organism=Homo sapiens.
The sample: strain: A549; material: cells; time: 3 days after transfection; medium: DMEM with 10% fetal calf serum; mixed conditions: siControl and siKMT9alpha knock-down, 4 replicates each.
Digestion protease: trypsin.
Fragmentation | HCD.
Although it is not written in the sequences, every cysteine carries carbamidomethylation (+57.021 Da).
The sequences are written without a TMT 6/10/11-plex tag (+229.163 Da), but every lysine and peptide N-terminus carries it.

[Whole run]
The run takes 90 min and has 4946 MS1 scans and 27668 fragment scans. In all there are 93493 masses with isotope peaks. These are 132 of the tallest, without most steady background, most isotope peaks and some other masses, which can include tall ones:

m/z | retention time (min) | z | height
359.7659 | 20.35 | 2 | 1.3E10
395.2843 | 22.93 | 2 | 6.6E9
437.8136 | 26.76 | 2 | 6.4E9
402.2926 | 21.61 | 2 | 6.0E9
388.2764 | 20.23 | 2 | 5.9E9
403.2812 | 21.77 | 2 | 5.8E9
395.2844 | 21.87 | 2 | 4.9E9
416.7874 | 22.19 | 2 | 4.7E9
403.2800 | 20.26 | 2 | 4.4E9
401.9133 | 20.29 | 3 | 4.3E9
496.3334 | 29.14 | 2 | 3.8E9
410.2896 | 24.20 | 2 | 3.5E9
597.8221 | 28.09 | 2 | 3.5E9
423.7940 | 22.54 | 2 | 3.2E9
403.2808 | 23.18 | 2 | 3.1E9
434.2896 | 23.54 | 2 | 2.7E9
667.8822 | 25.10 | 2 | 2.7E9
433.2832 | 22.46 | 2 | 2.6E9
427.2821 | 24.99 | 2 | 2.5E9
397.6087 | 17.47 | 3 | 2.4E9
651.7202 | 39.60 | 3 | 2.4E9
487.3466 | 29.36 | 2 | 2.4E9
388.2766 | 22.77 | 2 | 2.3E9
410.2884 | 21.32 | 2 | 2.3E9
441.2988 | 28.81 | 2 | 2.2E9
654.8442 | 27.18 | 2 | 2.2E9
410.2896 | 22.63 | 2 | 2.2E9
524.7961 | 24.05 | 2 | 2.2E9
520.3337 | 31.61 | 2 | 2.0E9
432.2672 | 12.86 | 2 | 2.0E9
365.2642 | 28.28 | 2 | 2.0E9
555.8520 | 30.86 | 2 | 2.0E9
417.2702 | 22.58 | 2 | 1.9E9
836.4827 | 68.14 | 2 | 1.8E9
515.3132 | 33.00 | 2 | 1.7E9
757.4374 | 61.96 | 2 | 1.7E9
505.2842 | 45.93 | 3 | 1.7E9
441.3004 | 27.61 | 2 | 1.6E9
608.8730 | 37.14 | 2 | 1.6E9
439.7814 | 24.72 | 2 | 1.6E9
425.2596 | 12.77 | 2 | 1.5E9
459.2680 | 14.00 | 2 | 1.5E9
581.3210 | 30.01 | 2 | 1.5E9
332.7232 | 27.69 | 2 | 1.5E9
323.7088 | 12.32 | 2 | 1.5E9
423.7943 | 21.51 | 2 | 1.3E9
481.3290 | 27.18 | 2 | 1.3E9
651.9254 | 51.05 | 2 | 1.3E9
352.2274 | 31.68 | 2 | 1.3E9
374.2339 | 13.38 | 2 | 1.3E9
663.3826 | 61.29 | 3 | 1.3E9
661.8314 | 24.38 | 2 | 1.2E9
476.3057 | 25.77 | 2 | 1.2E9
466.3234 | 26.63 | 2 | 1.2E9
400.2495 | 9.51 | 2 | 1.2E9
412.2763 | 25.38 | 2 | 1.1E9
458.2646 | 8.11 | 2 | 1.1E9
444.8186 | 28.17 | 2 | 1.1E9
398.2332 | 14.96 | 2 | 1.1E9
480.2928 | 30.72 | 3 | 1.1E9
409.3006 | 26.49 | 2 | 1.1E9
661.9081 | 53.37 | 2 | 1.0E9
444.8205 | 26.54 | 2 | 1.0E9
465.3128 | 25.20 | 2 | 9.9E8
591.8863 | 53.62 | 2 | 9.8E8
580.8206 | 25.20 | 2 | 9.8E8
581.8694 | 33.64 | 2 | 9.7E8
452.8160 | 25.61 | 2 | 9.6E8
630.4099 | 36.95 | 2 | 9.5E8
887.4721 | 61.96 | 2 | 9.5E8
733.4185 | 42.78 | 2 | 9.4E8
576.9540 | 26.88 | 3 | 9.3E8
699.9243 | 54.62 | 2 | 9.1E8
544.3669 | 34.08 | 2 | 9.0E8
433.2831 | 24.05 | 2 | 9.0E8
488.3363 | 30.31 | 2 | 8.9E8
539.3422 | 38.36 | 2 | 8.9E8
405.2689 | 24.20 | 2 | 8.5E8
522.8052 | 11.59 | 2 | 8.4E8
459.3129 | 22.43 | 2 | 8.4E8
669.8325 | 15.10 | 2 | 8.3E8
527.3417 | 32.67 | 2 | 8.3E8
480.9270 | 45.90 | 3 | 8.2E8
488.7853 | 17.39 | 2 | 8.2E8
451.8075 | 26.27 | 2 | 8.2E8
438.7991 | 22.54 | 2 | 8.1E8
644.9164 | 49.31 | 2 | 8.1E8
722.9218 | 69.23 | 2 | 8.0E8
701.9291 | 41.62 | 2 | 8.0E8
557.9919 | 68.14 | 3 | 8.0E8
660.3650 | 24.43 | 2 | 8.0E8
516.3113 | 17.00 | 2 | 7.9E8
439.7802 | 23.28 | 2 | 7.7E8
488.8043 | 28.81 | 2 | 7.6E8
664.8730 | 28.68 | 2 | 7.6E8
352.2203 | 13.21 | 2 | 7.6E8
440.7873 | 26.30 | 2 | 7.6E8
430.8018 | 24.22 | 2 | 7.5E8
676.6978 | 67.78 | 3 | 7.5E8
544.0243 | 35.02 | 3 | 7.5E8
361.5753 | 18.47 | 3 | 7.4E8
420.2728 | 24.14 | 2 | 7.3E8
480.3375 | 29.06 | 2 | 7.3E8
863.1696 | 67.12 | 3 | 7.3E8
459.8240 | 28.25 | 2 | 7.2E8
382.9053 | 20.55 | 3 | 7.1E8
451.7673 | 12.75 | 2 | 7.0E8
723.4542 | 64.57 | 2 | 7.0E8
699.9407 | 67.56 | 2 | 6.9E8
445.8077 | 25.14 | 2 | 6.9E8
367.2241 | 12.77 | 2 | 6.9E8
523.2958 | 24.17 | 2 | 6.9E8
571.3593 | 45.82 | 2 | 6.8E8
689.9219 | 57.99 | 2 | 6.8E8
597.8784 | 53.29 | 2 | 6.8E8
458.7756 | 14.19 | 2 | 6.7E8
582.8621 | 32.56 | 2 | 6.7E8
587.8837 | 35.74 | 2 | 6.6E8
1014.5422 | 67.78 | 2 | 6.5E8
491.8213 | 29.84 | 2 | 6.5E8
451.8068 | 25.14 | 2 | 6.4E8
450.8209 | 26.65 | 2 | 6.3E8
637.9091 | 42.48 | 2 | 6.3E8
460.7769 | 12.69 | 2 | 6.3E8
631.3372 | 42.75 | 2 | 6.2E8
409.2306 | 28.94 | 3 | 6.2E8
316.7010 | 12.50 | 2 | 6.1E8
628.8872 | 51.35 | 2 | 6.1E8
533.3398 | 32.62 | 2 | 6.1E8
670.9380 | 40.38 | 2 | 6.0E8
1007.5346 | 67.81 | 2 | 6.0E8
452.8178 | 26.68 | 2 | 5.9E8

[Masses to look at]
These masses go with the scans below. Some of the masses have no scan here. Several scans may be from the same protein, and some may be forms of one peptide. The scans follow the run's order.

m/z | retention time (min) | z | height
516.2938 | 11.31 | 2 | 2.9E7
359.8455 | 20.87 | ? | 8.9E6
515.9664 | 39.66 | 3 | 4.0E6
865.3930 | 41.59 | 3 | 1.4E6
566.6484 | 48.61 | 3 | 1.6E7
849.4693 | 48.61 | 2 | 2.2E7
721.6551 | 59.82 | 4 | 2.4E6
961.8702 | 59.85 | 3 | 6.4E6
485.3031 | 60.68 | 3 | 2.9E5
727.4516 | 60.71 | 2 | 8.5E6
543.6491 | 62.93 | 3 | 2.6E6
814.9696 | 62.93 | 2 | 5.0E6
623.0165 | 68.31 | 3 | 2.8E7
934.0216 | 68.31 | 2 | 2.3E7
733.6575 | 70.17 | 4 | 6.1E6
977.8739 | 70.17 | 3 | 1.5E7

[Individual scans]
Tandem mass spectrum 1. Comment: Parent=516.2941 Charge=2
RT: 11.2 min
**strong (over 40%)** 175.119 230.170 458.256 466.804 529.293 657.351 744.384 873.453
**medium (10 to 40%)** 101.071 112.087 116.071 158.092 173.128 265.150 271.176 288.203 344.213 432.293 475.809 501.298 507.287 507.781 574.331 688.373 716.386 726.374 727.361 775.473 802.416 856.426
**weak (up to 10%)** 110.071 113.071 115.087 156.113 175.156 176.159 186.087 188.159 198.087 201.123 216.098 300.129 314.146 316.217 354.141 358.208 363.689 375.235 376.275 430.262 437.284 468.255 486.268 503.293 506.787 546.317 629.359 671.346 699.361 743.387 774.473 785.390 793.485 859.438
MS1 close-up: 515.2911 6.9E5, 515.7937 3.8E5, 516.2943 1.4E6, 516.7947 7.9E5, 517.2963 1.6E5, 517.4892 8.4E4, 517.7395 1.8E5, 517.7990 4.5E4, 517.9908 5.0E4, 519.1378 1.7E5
Possible identities:
  NNAQSIR - 99%
From: Guanine nucleotide-binding protein-like 3 (GNL3, Q9BVP2)
Peaks accounted for: 175.12 is y1 | 230.17 is cleaved tag | 458.26 is b2 | 744.38 is b5 | 529.29 is b3 | 657.35 is b4 | 158.09 is y1-NH3 | 173.13 is int SI-CO | 726.37 is b5-H2O | 507.78 is prec-NH3++ | 101.07 is Imm-Q | 112.09 is Imm-R-NH3 | 501.30 is a3 | 344.21 is b1 | 271.18 is y2-NH3 | 688.37 is y6 | 574.33 is y5 | 507.29 is prec-H2O++ | 716.39 is a5 | 727.36 is b5-NH3 | 288.20 is y2 | 629.36 is a4 | 375.24 is y3 | 503.29 is y4 | 201.12 is int SI | 316.22 is a1 | 430.26 is a2 | 486.27 is y4-NH3 | 358.21 is y3-NH3 | 186.09 is int NA | 671.35 is y6-NH3 | 198.09 is int QS-H2O | 314.15 is int NAQ | 216.10 is int QS

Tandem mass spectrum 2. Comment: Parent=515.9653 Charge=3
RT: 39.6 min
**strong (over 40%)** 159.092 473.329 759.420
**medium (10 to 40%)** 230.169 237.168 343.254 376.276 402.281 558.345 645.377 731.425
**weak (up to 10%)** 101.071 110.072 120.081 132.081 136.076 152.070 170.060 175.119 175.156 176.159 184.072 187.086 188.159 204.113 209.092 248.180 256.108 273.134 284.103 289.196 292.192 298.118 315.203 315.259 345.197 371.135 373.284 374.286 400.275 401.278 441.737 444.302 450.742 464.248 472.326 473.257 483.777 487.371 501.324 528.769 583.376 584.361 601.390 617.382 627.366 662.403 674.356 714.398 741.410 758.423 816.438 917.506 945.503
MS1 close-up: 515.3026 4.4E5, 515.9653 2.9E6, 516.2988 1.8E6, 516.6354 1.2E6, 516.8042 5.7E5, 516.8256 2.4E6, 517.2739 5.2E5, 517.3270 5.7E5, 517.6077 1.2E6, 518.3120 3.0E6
Possible identities:
  LTGGSNWQPK - 99%
From: Phosphatidylinositol-binding clathrin assembly protein (PICALM, Q13492)
Peaks accounted for: 473.33 is y2 | 159.09 is Imm-W | 759.42 is b6 | 230.17 is cleaved tag | 376.28 is y1 | 645.38 is b5 | 558.35 is b4 | 731.43 is a6 | 343.25 is b1 | 237.17 is y2++ | 584.36 is y3-NH3 | 617.38 is a5 | 101.07 is Imm-Q | 444.30 is b2 | 501.32 is b3 | 627.37 is b5-H2O | 917.51 is a7 | 315.26 is a1 | 741.41 is b6-H2O | 945.50 is b7 | 601.39 is y3 | 583.38 is y3-H2O

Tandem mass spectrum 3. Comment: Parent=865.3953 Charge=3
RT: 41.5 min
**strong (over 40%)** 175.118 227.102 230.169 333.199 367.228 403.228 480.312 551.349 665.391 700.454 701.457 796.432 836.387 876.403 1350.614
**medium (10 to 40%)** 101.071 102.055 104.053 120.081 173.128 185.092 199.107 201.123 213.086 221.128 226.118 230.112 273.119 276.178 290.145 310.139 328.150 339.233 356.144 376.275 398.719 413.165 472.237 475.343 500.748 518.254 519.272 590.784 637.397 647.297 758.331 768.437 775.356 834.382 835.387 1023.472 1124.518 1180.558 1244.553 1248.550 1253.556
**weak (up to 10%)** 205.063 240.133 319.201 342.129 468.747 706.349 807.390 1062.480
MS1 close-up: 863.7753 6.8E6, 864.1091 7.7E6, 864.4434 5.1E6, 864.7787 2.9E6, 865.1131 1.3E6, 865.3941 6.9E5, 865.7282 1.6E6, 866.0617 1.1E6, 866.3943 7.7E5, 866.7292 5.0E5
Possible identities:
  HLANMM(+15.99)GEDPETFTQEDIDR - 99%
From: Small ribosomal subunit protein uS9m (MRPS9, P82933)
Peaks accounted for: 333.20 is b4++ | 665.39 is b4 | 175.12 is y1 | 367.23 is b1 | 227.10 is int PE | 1350.61 is y11 | 403.23 is y3 | 230.17 is cleaved tag | 480.31 is b2 | 551.35 is b3 | 796.43 is b5 | 876.40 is y7 | 199.11 is int PE-CO | 1124.52 is y9 | 1023.47 is y8 | 1180.56 is b9-CH4SO | 398.72 is b5++ | 104.05 is Imm-M | 310.14 is int PET-H2O | 518.25 is y4 | 328.15 is int PET | 102.06 is Imm-E | 339.23 is a1 | 775.36 is y6 | 290.15 is y2 | 120.08 is Imm-F | 213.09 is int DP | 1253.56 is y10 | 230.11 is int TQ | 273.12 is y2-NH3 | 768.44 is a5 | 647.30 is y5 | 276.18 is b3++ | 472.24 is b6++ | 1244.55 is b9 | 637.40 is a4 | 758.33 is y6-NH3 | 101.07 is Imm-Q | 500.75 is b7++ | 185.09 is int DP-CO | 205.06 is int M(+15.99)G | 342.13 is int EDP

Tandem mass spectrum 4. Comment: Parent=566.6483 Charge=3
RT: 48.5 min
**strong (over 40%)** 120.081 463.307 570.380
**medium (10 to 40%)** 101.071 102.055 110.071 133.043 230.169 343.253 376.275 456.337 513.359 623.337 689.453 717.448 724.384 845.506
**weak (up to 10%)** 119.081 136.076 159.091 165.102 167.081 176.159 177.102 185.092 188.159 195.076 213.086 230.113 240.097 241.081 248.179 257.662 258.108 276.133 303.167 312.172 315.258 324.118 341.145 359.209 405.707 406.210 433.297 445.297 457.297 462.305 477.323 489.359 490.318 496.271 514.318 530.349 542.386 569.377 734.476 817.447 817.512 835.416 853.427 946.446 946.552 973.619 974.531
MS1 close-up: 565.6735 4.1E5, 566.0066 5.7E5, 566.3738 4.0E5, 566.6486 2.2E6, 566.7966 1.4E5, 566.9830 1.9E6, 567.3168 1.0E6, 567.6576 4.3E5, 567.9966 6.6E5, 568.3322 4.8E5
Possible identities:
  LLGGFQETCSK - 99%
From: Guanine nucleotide-binding protein-like 3 (GNL3, Q9BVP2)
Peaks accounted for: 120.08 is Imm-F | 570.38 is b4 | 463.31 is y2 | 376.28 is y1 | 717.45 is b5 | 623.34 is y3 | 230.17 is cleaved tag | 689.45 is a5 | 101.07 is Imm-Q | 724.38 is y4 | 513.36 is b3 | 343.25 is b1 | 845.51 is b6 | 102.06 is Imm-E | 133.04 is Imm-C(cam) | 456.34 is b2 | 853.43 is y5 | 315.26 is a1 | 258.11 is int QE | 542.39 is a4 | 817.51 is a6 | 276.13 is int FQ | 312.17 is y3++ | 835.42 is y5-H2O | 240.10 is int QE-H2O | 445.30 is y2-H2O | 303.17 is y3-H2O++ | 230.11 is int QE-CO

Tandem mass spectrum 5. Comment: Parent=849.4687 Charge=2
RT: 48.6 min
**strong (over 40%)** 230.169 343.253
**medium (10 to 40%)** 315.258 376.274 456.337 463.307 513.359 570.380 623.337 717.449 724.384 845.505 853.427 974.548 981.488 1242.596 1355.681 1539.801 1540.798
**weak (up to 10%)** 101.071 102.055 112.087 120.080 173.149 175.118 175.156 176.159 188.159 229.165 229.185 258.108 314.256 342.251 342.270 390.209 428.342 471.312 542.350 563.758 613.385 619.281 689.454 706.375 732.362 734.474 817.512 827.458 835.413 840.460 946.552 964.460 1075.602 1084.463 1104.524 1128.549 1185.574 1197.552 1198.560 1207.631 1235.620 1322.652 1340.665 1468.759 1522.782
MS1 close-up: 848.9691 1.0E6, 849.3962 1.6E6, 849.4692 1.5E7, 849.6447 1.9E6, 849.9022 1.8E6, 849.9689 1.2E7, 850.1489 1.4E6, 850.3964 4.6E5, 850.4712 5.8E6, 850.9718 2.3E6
The same neutral mass as scan 4, in a different charge state and at about the same time. Shared peaks include scan 4's b4, b5, b6, y1, y2, y3, y4 and y5.
Possible identities:
  LLGGFQETCSK - 99%
From: Guanine nucleotide-binding protein-like 3 (GNL3, Q9BVP2)
Peaks accounted for: 230.17 is cleaved tag | 343.25 is b1 | 315.26 is a1 | 1242.60 is y9 | 456.34 is b2 | 724.38 is y4 | 1355.68 is y10 | 623.34 is y3 | 463.31 is y2 | 570.38 is b4 | 376.27 is y1 | 513.36 is b3 | 974.55 is b7 | 853.43 is y5 | 845.51 is b6 | 717.45 is b5 | 981.49 is y6 | 689.45 is a5 | 1185.57 is y8 | 428.34 is a2 | 1075.60 is b8 | 120.08 is Imm-F | 840.46 is prec-H2O++ | 1235.62 is b9 | 946.55 is a7 | 1128.55 is y7 | 817.51 is a6 | 964.46 is y6-NH3 | 1322.65 is b10 | 835.41 is y5-H2O | 102.06 is Imm-E | 258.11 is int QE | 101.07 is Imm-Q | 706.38 is y4-H2O | 1207.63 is a9

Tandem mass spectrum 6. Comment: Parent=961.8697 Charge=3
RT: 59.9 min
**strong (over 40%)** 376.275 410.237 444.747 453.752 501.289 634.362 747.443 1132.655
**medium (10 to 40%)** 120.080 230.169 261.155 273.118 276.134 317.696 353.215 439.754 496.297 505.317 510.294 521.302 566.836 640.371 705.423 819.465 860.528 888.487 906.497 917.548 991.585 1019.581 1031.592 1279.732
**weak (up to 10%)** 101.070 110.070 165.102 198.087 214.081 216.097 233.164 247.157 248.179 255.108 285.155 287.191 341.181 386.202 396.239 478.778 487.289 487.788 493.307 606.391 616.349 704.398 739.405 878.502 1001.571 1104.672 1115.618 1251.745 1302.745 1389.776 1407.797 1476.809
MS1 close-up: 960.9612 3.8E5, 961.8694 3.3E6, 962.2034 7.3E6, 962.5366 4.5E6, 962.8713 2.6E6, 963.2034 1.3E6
Possible identities:
  GPHLANSILFQSSGLTNGIIEEK - 99%
From: Guanine nucleotide-binding protein-like 3 (GNL3, Q9BVP2)
Peaks accounted for: 444.75 is b7-H2O++ | 453.75 is b7++ | 747.44 is y4 | 501.29 is b8-H2O++ | 634.36 is y3 | 410.24 is b6++ | 376.28 is y1 | 566.84 is b9++ | 505.32 is y2 | 521.30 is b3 | 230.17 is cleaved tag | 1019.58 is b8 | 917.55 is y6 | 510.29 is b8++ | 906.50 is b7 | 353.22 is b5++ | 705.42 is b5 | 120.08 is Imm-F | 819.47 is b6 | 317.70 is b4++ | 261.16 is b3++ | 1031.59 is y7 | 888.49 is b7-H2O | 1279.73 is b10 | 860.53 is y5 | 273.12 is int ANS | 640.37 is b10++ | 991.59 is a8 | 276.13 is int FQ | 1001.57 is b8-H2O | 101.07 is Imm-Q | 1476.81 is y12 | 1302.75 is y10 | 493.31 is a3 | 216.10 is int QS | 616.35 is y3-H2O | 386.20 is int LANS | 878.50 is a7 | 704.40 is b11++ | 198.09 is int QS-H2O | 1389.78 is y11 | 1407.80 is b11 | 1115.62 is y8-NH3 | 1251.75 is a10 | 110.07 is Imm-H | 285.16 is int NGI | 287.19 is b1 | 255.11 is int ANS-H2O | 739.41 is b12-NH3++

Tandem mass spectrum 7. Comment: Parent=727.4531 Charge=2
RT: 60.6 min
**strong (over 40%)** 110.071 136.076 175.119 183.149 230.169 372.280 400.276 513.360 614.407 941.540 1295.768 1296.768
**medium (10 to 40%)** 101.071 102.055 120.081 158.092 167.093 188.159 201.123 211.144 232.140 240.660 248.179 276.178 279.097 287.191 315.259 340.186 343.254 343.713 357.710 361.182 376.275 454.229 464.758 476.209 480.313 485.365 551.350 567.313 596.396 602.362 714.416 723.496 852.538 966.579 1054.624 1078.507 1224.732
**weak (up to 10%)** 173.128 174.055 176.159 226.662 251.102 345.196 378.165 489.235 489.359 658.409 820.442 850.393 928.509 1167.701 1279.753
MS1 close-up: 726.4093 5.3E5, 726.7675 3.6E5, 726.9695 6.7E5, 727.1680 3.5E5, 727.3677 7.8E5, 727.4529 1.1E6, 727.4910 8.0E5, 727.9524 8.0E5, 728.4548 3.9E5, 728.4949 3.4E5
Possible identities:
  GIIPLENLSIR - 99%
From: Cytohesin-1 (CYTH1, Q15438) (or a close relative)
Peaks accounted for: 513.36 is b3 | 400.28 is b2 | 230.17 is cleaved tag | 941.54 is y8 | 175.12 is y1 | 372.28 is a2 | 287.19 is b1 | 602.36 is y5 | 852.54 is b6 | 1054.62 is y9 | 485.37 is a3 | 723.50 is b5 | 454.23 is int PLEN | 966.58 is b7 | 102.06 is Imm-E | 340.19 is int PLE | 158.09 is y1-NH3 | 567.31 is int PLENL | 1167.70 is y10

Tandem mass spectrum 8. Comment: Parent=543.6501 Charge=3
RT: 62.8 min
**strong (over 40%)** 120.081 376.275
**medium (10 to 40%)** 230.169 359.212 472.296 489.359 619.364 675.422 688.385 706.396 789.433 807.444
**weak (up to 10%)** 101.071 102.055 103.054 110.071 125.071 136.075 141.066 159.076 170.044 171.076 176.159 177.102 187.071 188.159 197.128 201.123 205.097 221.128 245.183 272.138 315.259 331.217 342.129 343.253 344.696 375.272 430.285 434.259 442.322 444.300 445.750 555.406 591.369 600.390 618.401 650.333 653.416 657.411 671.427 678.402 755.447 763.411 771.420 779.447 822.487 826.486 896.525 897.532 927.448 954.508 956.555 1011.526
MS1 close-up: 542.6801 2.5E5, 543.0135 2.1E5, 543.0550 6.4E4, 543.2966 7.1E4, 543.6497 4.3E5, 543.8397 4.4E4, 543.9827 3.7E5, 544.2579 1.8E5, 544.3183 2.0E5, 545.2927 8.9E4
Possible identities:
  ELFSTFGELK - 99%
From: Probable RNA-binding protein 19 (RBM19, Q9Y4C8)
Peaks accounted for: 120.08 is Imm-F | 376.28 is y1 | 489.36 is y2 | 472.30 is b2 | 675.42 is y4 | 230.17 is cleaved tag | 789.43 is b5-H2O | 619.36 is b3 | 359.21 is b1 | 706.40 is b4 | 688.39 is b4-H2O | 807.44 is b5 | 102.06 is Imm-E | 618.40 is y3 | 187.07 is int GE | 779.45 is a5 | 600.39 is y3-H2O | 159.08 is int GE-CO | 205.10 is int FG | 444.30 is a2 | 591.37 is a3 | 331.22 is a1 | 822.49 is y5 | 245.18 is y2++ | 678.40 is a4 | 1011.53 is b7 | 657.41 is y4-H2O | 177.10 is int FG-CO | 954.51 is b6

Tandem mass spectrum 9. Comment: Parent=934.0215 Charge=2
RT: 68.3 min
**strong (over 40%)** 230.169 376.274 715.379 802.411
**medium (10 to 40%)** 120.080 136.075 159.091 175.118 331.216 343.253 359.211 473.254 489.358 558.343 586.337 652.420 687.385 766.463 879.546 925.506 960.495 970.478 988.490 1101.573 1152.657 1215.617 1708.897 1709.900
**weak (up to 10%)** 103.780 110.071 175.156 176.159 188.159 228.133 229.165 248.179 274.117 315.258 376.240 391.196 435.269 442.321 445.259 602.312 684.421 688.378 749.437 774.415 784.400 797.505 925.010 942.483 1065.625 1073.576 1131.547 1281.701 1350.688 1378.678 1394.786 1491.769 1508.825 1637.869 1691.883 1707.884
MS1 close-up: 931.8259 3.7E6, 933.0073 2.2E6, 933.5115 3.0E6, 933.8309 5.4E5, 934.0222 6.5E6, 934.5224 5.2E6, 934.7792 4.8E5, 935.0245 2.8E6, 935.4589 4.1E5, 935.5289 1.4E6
Possible identities:
  ENLESWLNYLK - 99%
From: Guanine nucleotide-binding protein-like 3 (GNL3, Q9BVP2)
Peaks accounted for: 230.17 is cleaved tag | 376.27 is y1 | 715.38 is b4 | 802.41 is b5 | 473.25 is b2 | 359.21 is b1 | 766.46 is y4 | 489.36 is y2 | 988.49 is b6 | 586.34 is b3 | 1215.62 is b8 | 652.42 is y3 | 558.34 is a3 | 1101.57 is b7 | 879.55 is y5 | 960.50 is a6 | 331.22 is a1 | 1152.66 is y7 | 136.08 is Imm-Y | 687.39 is a4 | 925.51 is prec-NH3++ | 159.09 is Imm-W | 970.48 is b6-H2O | 784.40 is b5-H2O | 1378.68 is b9 | 1065.63 is y6 | 445.26 is a2 | 1281.70 is y8 | 228.13 is int NL | 774.42 is a5 | 1491.77 is b10 | 925.01 is prec-H2O++ | 749.44 is y4-NH3 | 1350.69 is a9 | 274.12 is int SW | 1508.83 is y10 | 1394.79 is y9 | 391.20 is int LNY | 1073.58 is a7

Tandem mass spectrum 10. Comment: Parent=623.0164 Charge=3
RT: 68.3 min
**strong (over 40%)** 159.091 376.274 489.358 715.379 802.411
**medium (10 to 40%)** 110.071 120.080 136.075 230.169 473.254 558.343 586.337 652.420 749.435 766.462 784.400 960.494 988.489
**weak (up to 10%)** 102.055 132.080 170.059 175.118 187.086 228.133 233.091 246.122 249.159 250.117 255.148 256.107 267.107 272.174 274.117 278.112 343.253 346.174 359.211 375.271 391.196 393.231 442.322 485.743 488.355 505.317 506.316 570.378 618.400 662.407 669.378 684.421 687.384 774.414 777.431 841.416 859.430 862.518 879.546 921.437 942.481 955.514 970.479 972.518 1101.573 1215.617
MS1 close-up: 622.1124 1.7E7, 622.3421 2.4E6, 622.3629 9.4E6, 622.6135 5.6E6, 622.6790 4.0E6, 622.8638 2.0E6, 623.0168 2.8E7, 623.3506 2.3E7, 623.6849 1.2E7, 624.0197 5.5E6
Same neutral mass as scan 9, at another charge and at about the same time. Shared peaks include scan 9's b6, b7, b8, y1, y2, y3, y4 and y5.
Possible identities:
  ENLESWLNYLK - 99%
From: Guanine nucleotide-binding protein-like 3 (GNL3, Q9BVP2)
Peaks accounted for: 159.09 is Imm-W | 376.27 is y1 | 802.41 is b5 | 489.36 is y2 | 715.38 is b4 | 136.08 is Imm-Y | 784.40 is b5-H2O | 766.46 is y4 | 230.17 is cleaved tag | 586.34 is b3 | 652.42 is y3 | 473.25 is b2 | 988.49 is b6 | 960.49 is a6 | 558.34 is a3 | 749.44 is y4-NH3 | 774.41 is a5 | 250.12 is int NY-CO | 102.06 is Imm-E | 687.38 is a4 | 970.48 is b6-H2O | 246.12 is int SW-CO | 359.21 is b1 | 274.12 is int SW | 228.13 is int NL | 879.55 is y5 | 1215.62 is b8 | 862.52 is y5-NH3 | 1101.57 is b7 | 391.20 is int LNY | 278.11 is int NY | 256.11 is int SW-H2O

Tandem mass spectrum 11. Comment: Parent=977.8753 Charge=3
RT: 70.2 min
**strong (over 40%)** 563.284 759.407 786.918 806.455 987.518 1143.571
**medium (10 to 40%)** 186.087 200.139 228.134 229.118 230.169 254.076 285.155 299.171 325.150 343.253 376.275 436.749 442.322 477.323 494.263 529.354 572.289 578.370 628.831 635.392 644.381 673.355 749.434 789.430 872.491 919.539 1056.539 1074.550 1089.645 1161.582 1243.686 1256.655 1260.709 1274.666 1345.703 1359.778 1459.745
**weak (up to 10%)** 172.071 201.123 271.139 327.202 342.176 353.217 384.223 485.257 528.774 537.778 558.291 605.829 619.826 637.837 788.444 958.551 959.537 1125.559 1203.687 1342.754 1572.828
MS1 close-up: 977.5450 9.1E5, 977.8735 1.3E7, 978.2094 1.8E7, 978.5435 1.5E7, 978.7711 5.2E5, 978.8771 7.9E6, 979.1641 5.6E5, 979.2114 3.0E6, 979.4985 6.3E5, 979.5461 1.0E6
Possible identities:
  LVSDDLDSSLANLVGNLGIGNGTTK - 99%
From: Phosphatidylinositol-binding clathrin assembly protein (PICALM, Q13492)
Peaks accounted for: 806.46 is y6 | 759.41 is b5 | 1143.57 is b9-H2O | 987.52 is b7 | 376.28 is y1 | 1161.58 is b9 | 635.39 is y4 | 477.32 is y2 | 230.17 is cleaved tag | 872.49 is b6 | 442.32 is b2 | 1260.71 is y11 | 749.43 is y5 | 644.38 is b4 | 228.13 is int NL | 299.17 is int LAN | 343.25 is b1 | 1074.55 is b8 | 919.54 is y7 | 1345.70 is b11 | 1459.75 is b12 | 578.37 is y3 | 1274.67 is b10 | 200.14 is int NL-CO | 285.16 is int GNL | 186.09 is int AN | 1359.78 is y12 | 1056.54 is b8-H2O | 1243.69 is y11-NH3 | 1256.66 is b10-H2O | 789.43 is y6-NH3 | 229.12 is int DL | 1089.65 is y9 | 529.35 is b3 | 384.22 is int NLVG | 959.54 is y8-NH3 | 201.12 is int SL | 1203.69 is y10 | 172.07 is int GN | 271.14 is int VGN | 342.18 is int GNLG | 958.55 is y8-H2O | 1572.83 is b13 | 788.44 is y6-H2O | 327.20 is int NLV | 1342.75 is y12-NH3

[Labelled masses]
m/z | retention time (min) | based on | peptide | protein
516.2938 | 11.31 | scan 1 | NNAQSIR | GNL3
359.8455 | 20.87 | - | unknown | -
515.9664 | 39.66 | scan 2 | LTGGSNWQPK | PICALM
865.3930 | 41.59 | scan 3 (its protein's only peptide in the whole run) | HLANMM(+15.99)GEDPETFTQEDIDR | MRPS9 (rests on one peptide)
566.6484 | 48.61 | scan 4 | LLGGFQETCSK | GNL3
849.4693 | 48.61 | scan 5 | LLGGFQETCSK | GNL3
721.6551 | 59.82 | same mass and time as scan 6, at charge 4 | GPHLANSILFQSSGLTNGIIEEK | GNL3
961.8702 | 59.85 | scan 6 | GPHLANSILFQSSGLTNGIIEEK | GNL3
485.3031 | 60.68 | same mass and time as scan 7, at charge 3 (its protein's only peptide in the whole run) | GIIPLENLSIR | CYTH1 (or a close relative) (rests on one peptide)
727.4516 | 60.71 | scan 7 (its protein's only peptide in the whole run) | GIIPLENLSIR | CYTH1 (or a close relative) (rests on one peptide)
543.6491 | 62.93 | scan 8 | ELFSTFGELK | RBM19
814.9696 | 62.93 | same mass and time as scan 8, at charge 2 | ELFSTFGELK | RBM19
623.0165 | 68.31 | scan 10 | ENLESWLNYLK | GNL3
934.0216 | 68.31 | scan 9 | ENLESWLNYLK | GNL3
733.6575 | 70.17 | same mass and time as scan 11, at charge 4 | LVSDDLDSSLANLVGNLGIGNGTTK | PICALM
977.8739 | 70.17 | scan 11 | LVSDDLDSSLANLVGNLGIGNGTTK | PICALM

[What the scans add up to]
- Scans 1, 4, 5, 6, 9 and 10: 4 peptides of Guanine nucleotide-binding protein-like 3 (GNL3, Q9BVP2). These scans cover residues 186-196, 243-253, 435-441 and 445-467 of its 549 residues.
- Scans 2 and 11: 2 peptides of Phosphatidylinositol-binding clathrin assembly protein (PICALM, Q13492). These scans cover residues 535-559 and 572-581 of its 652 residues.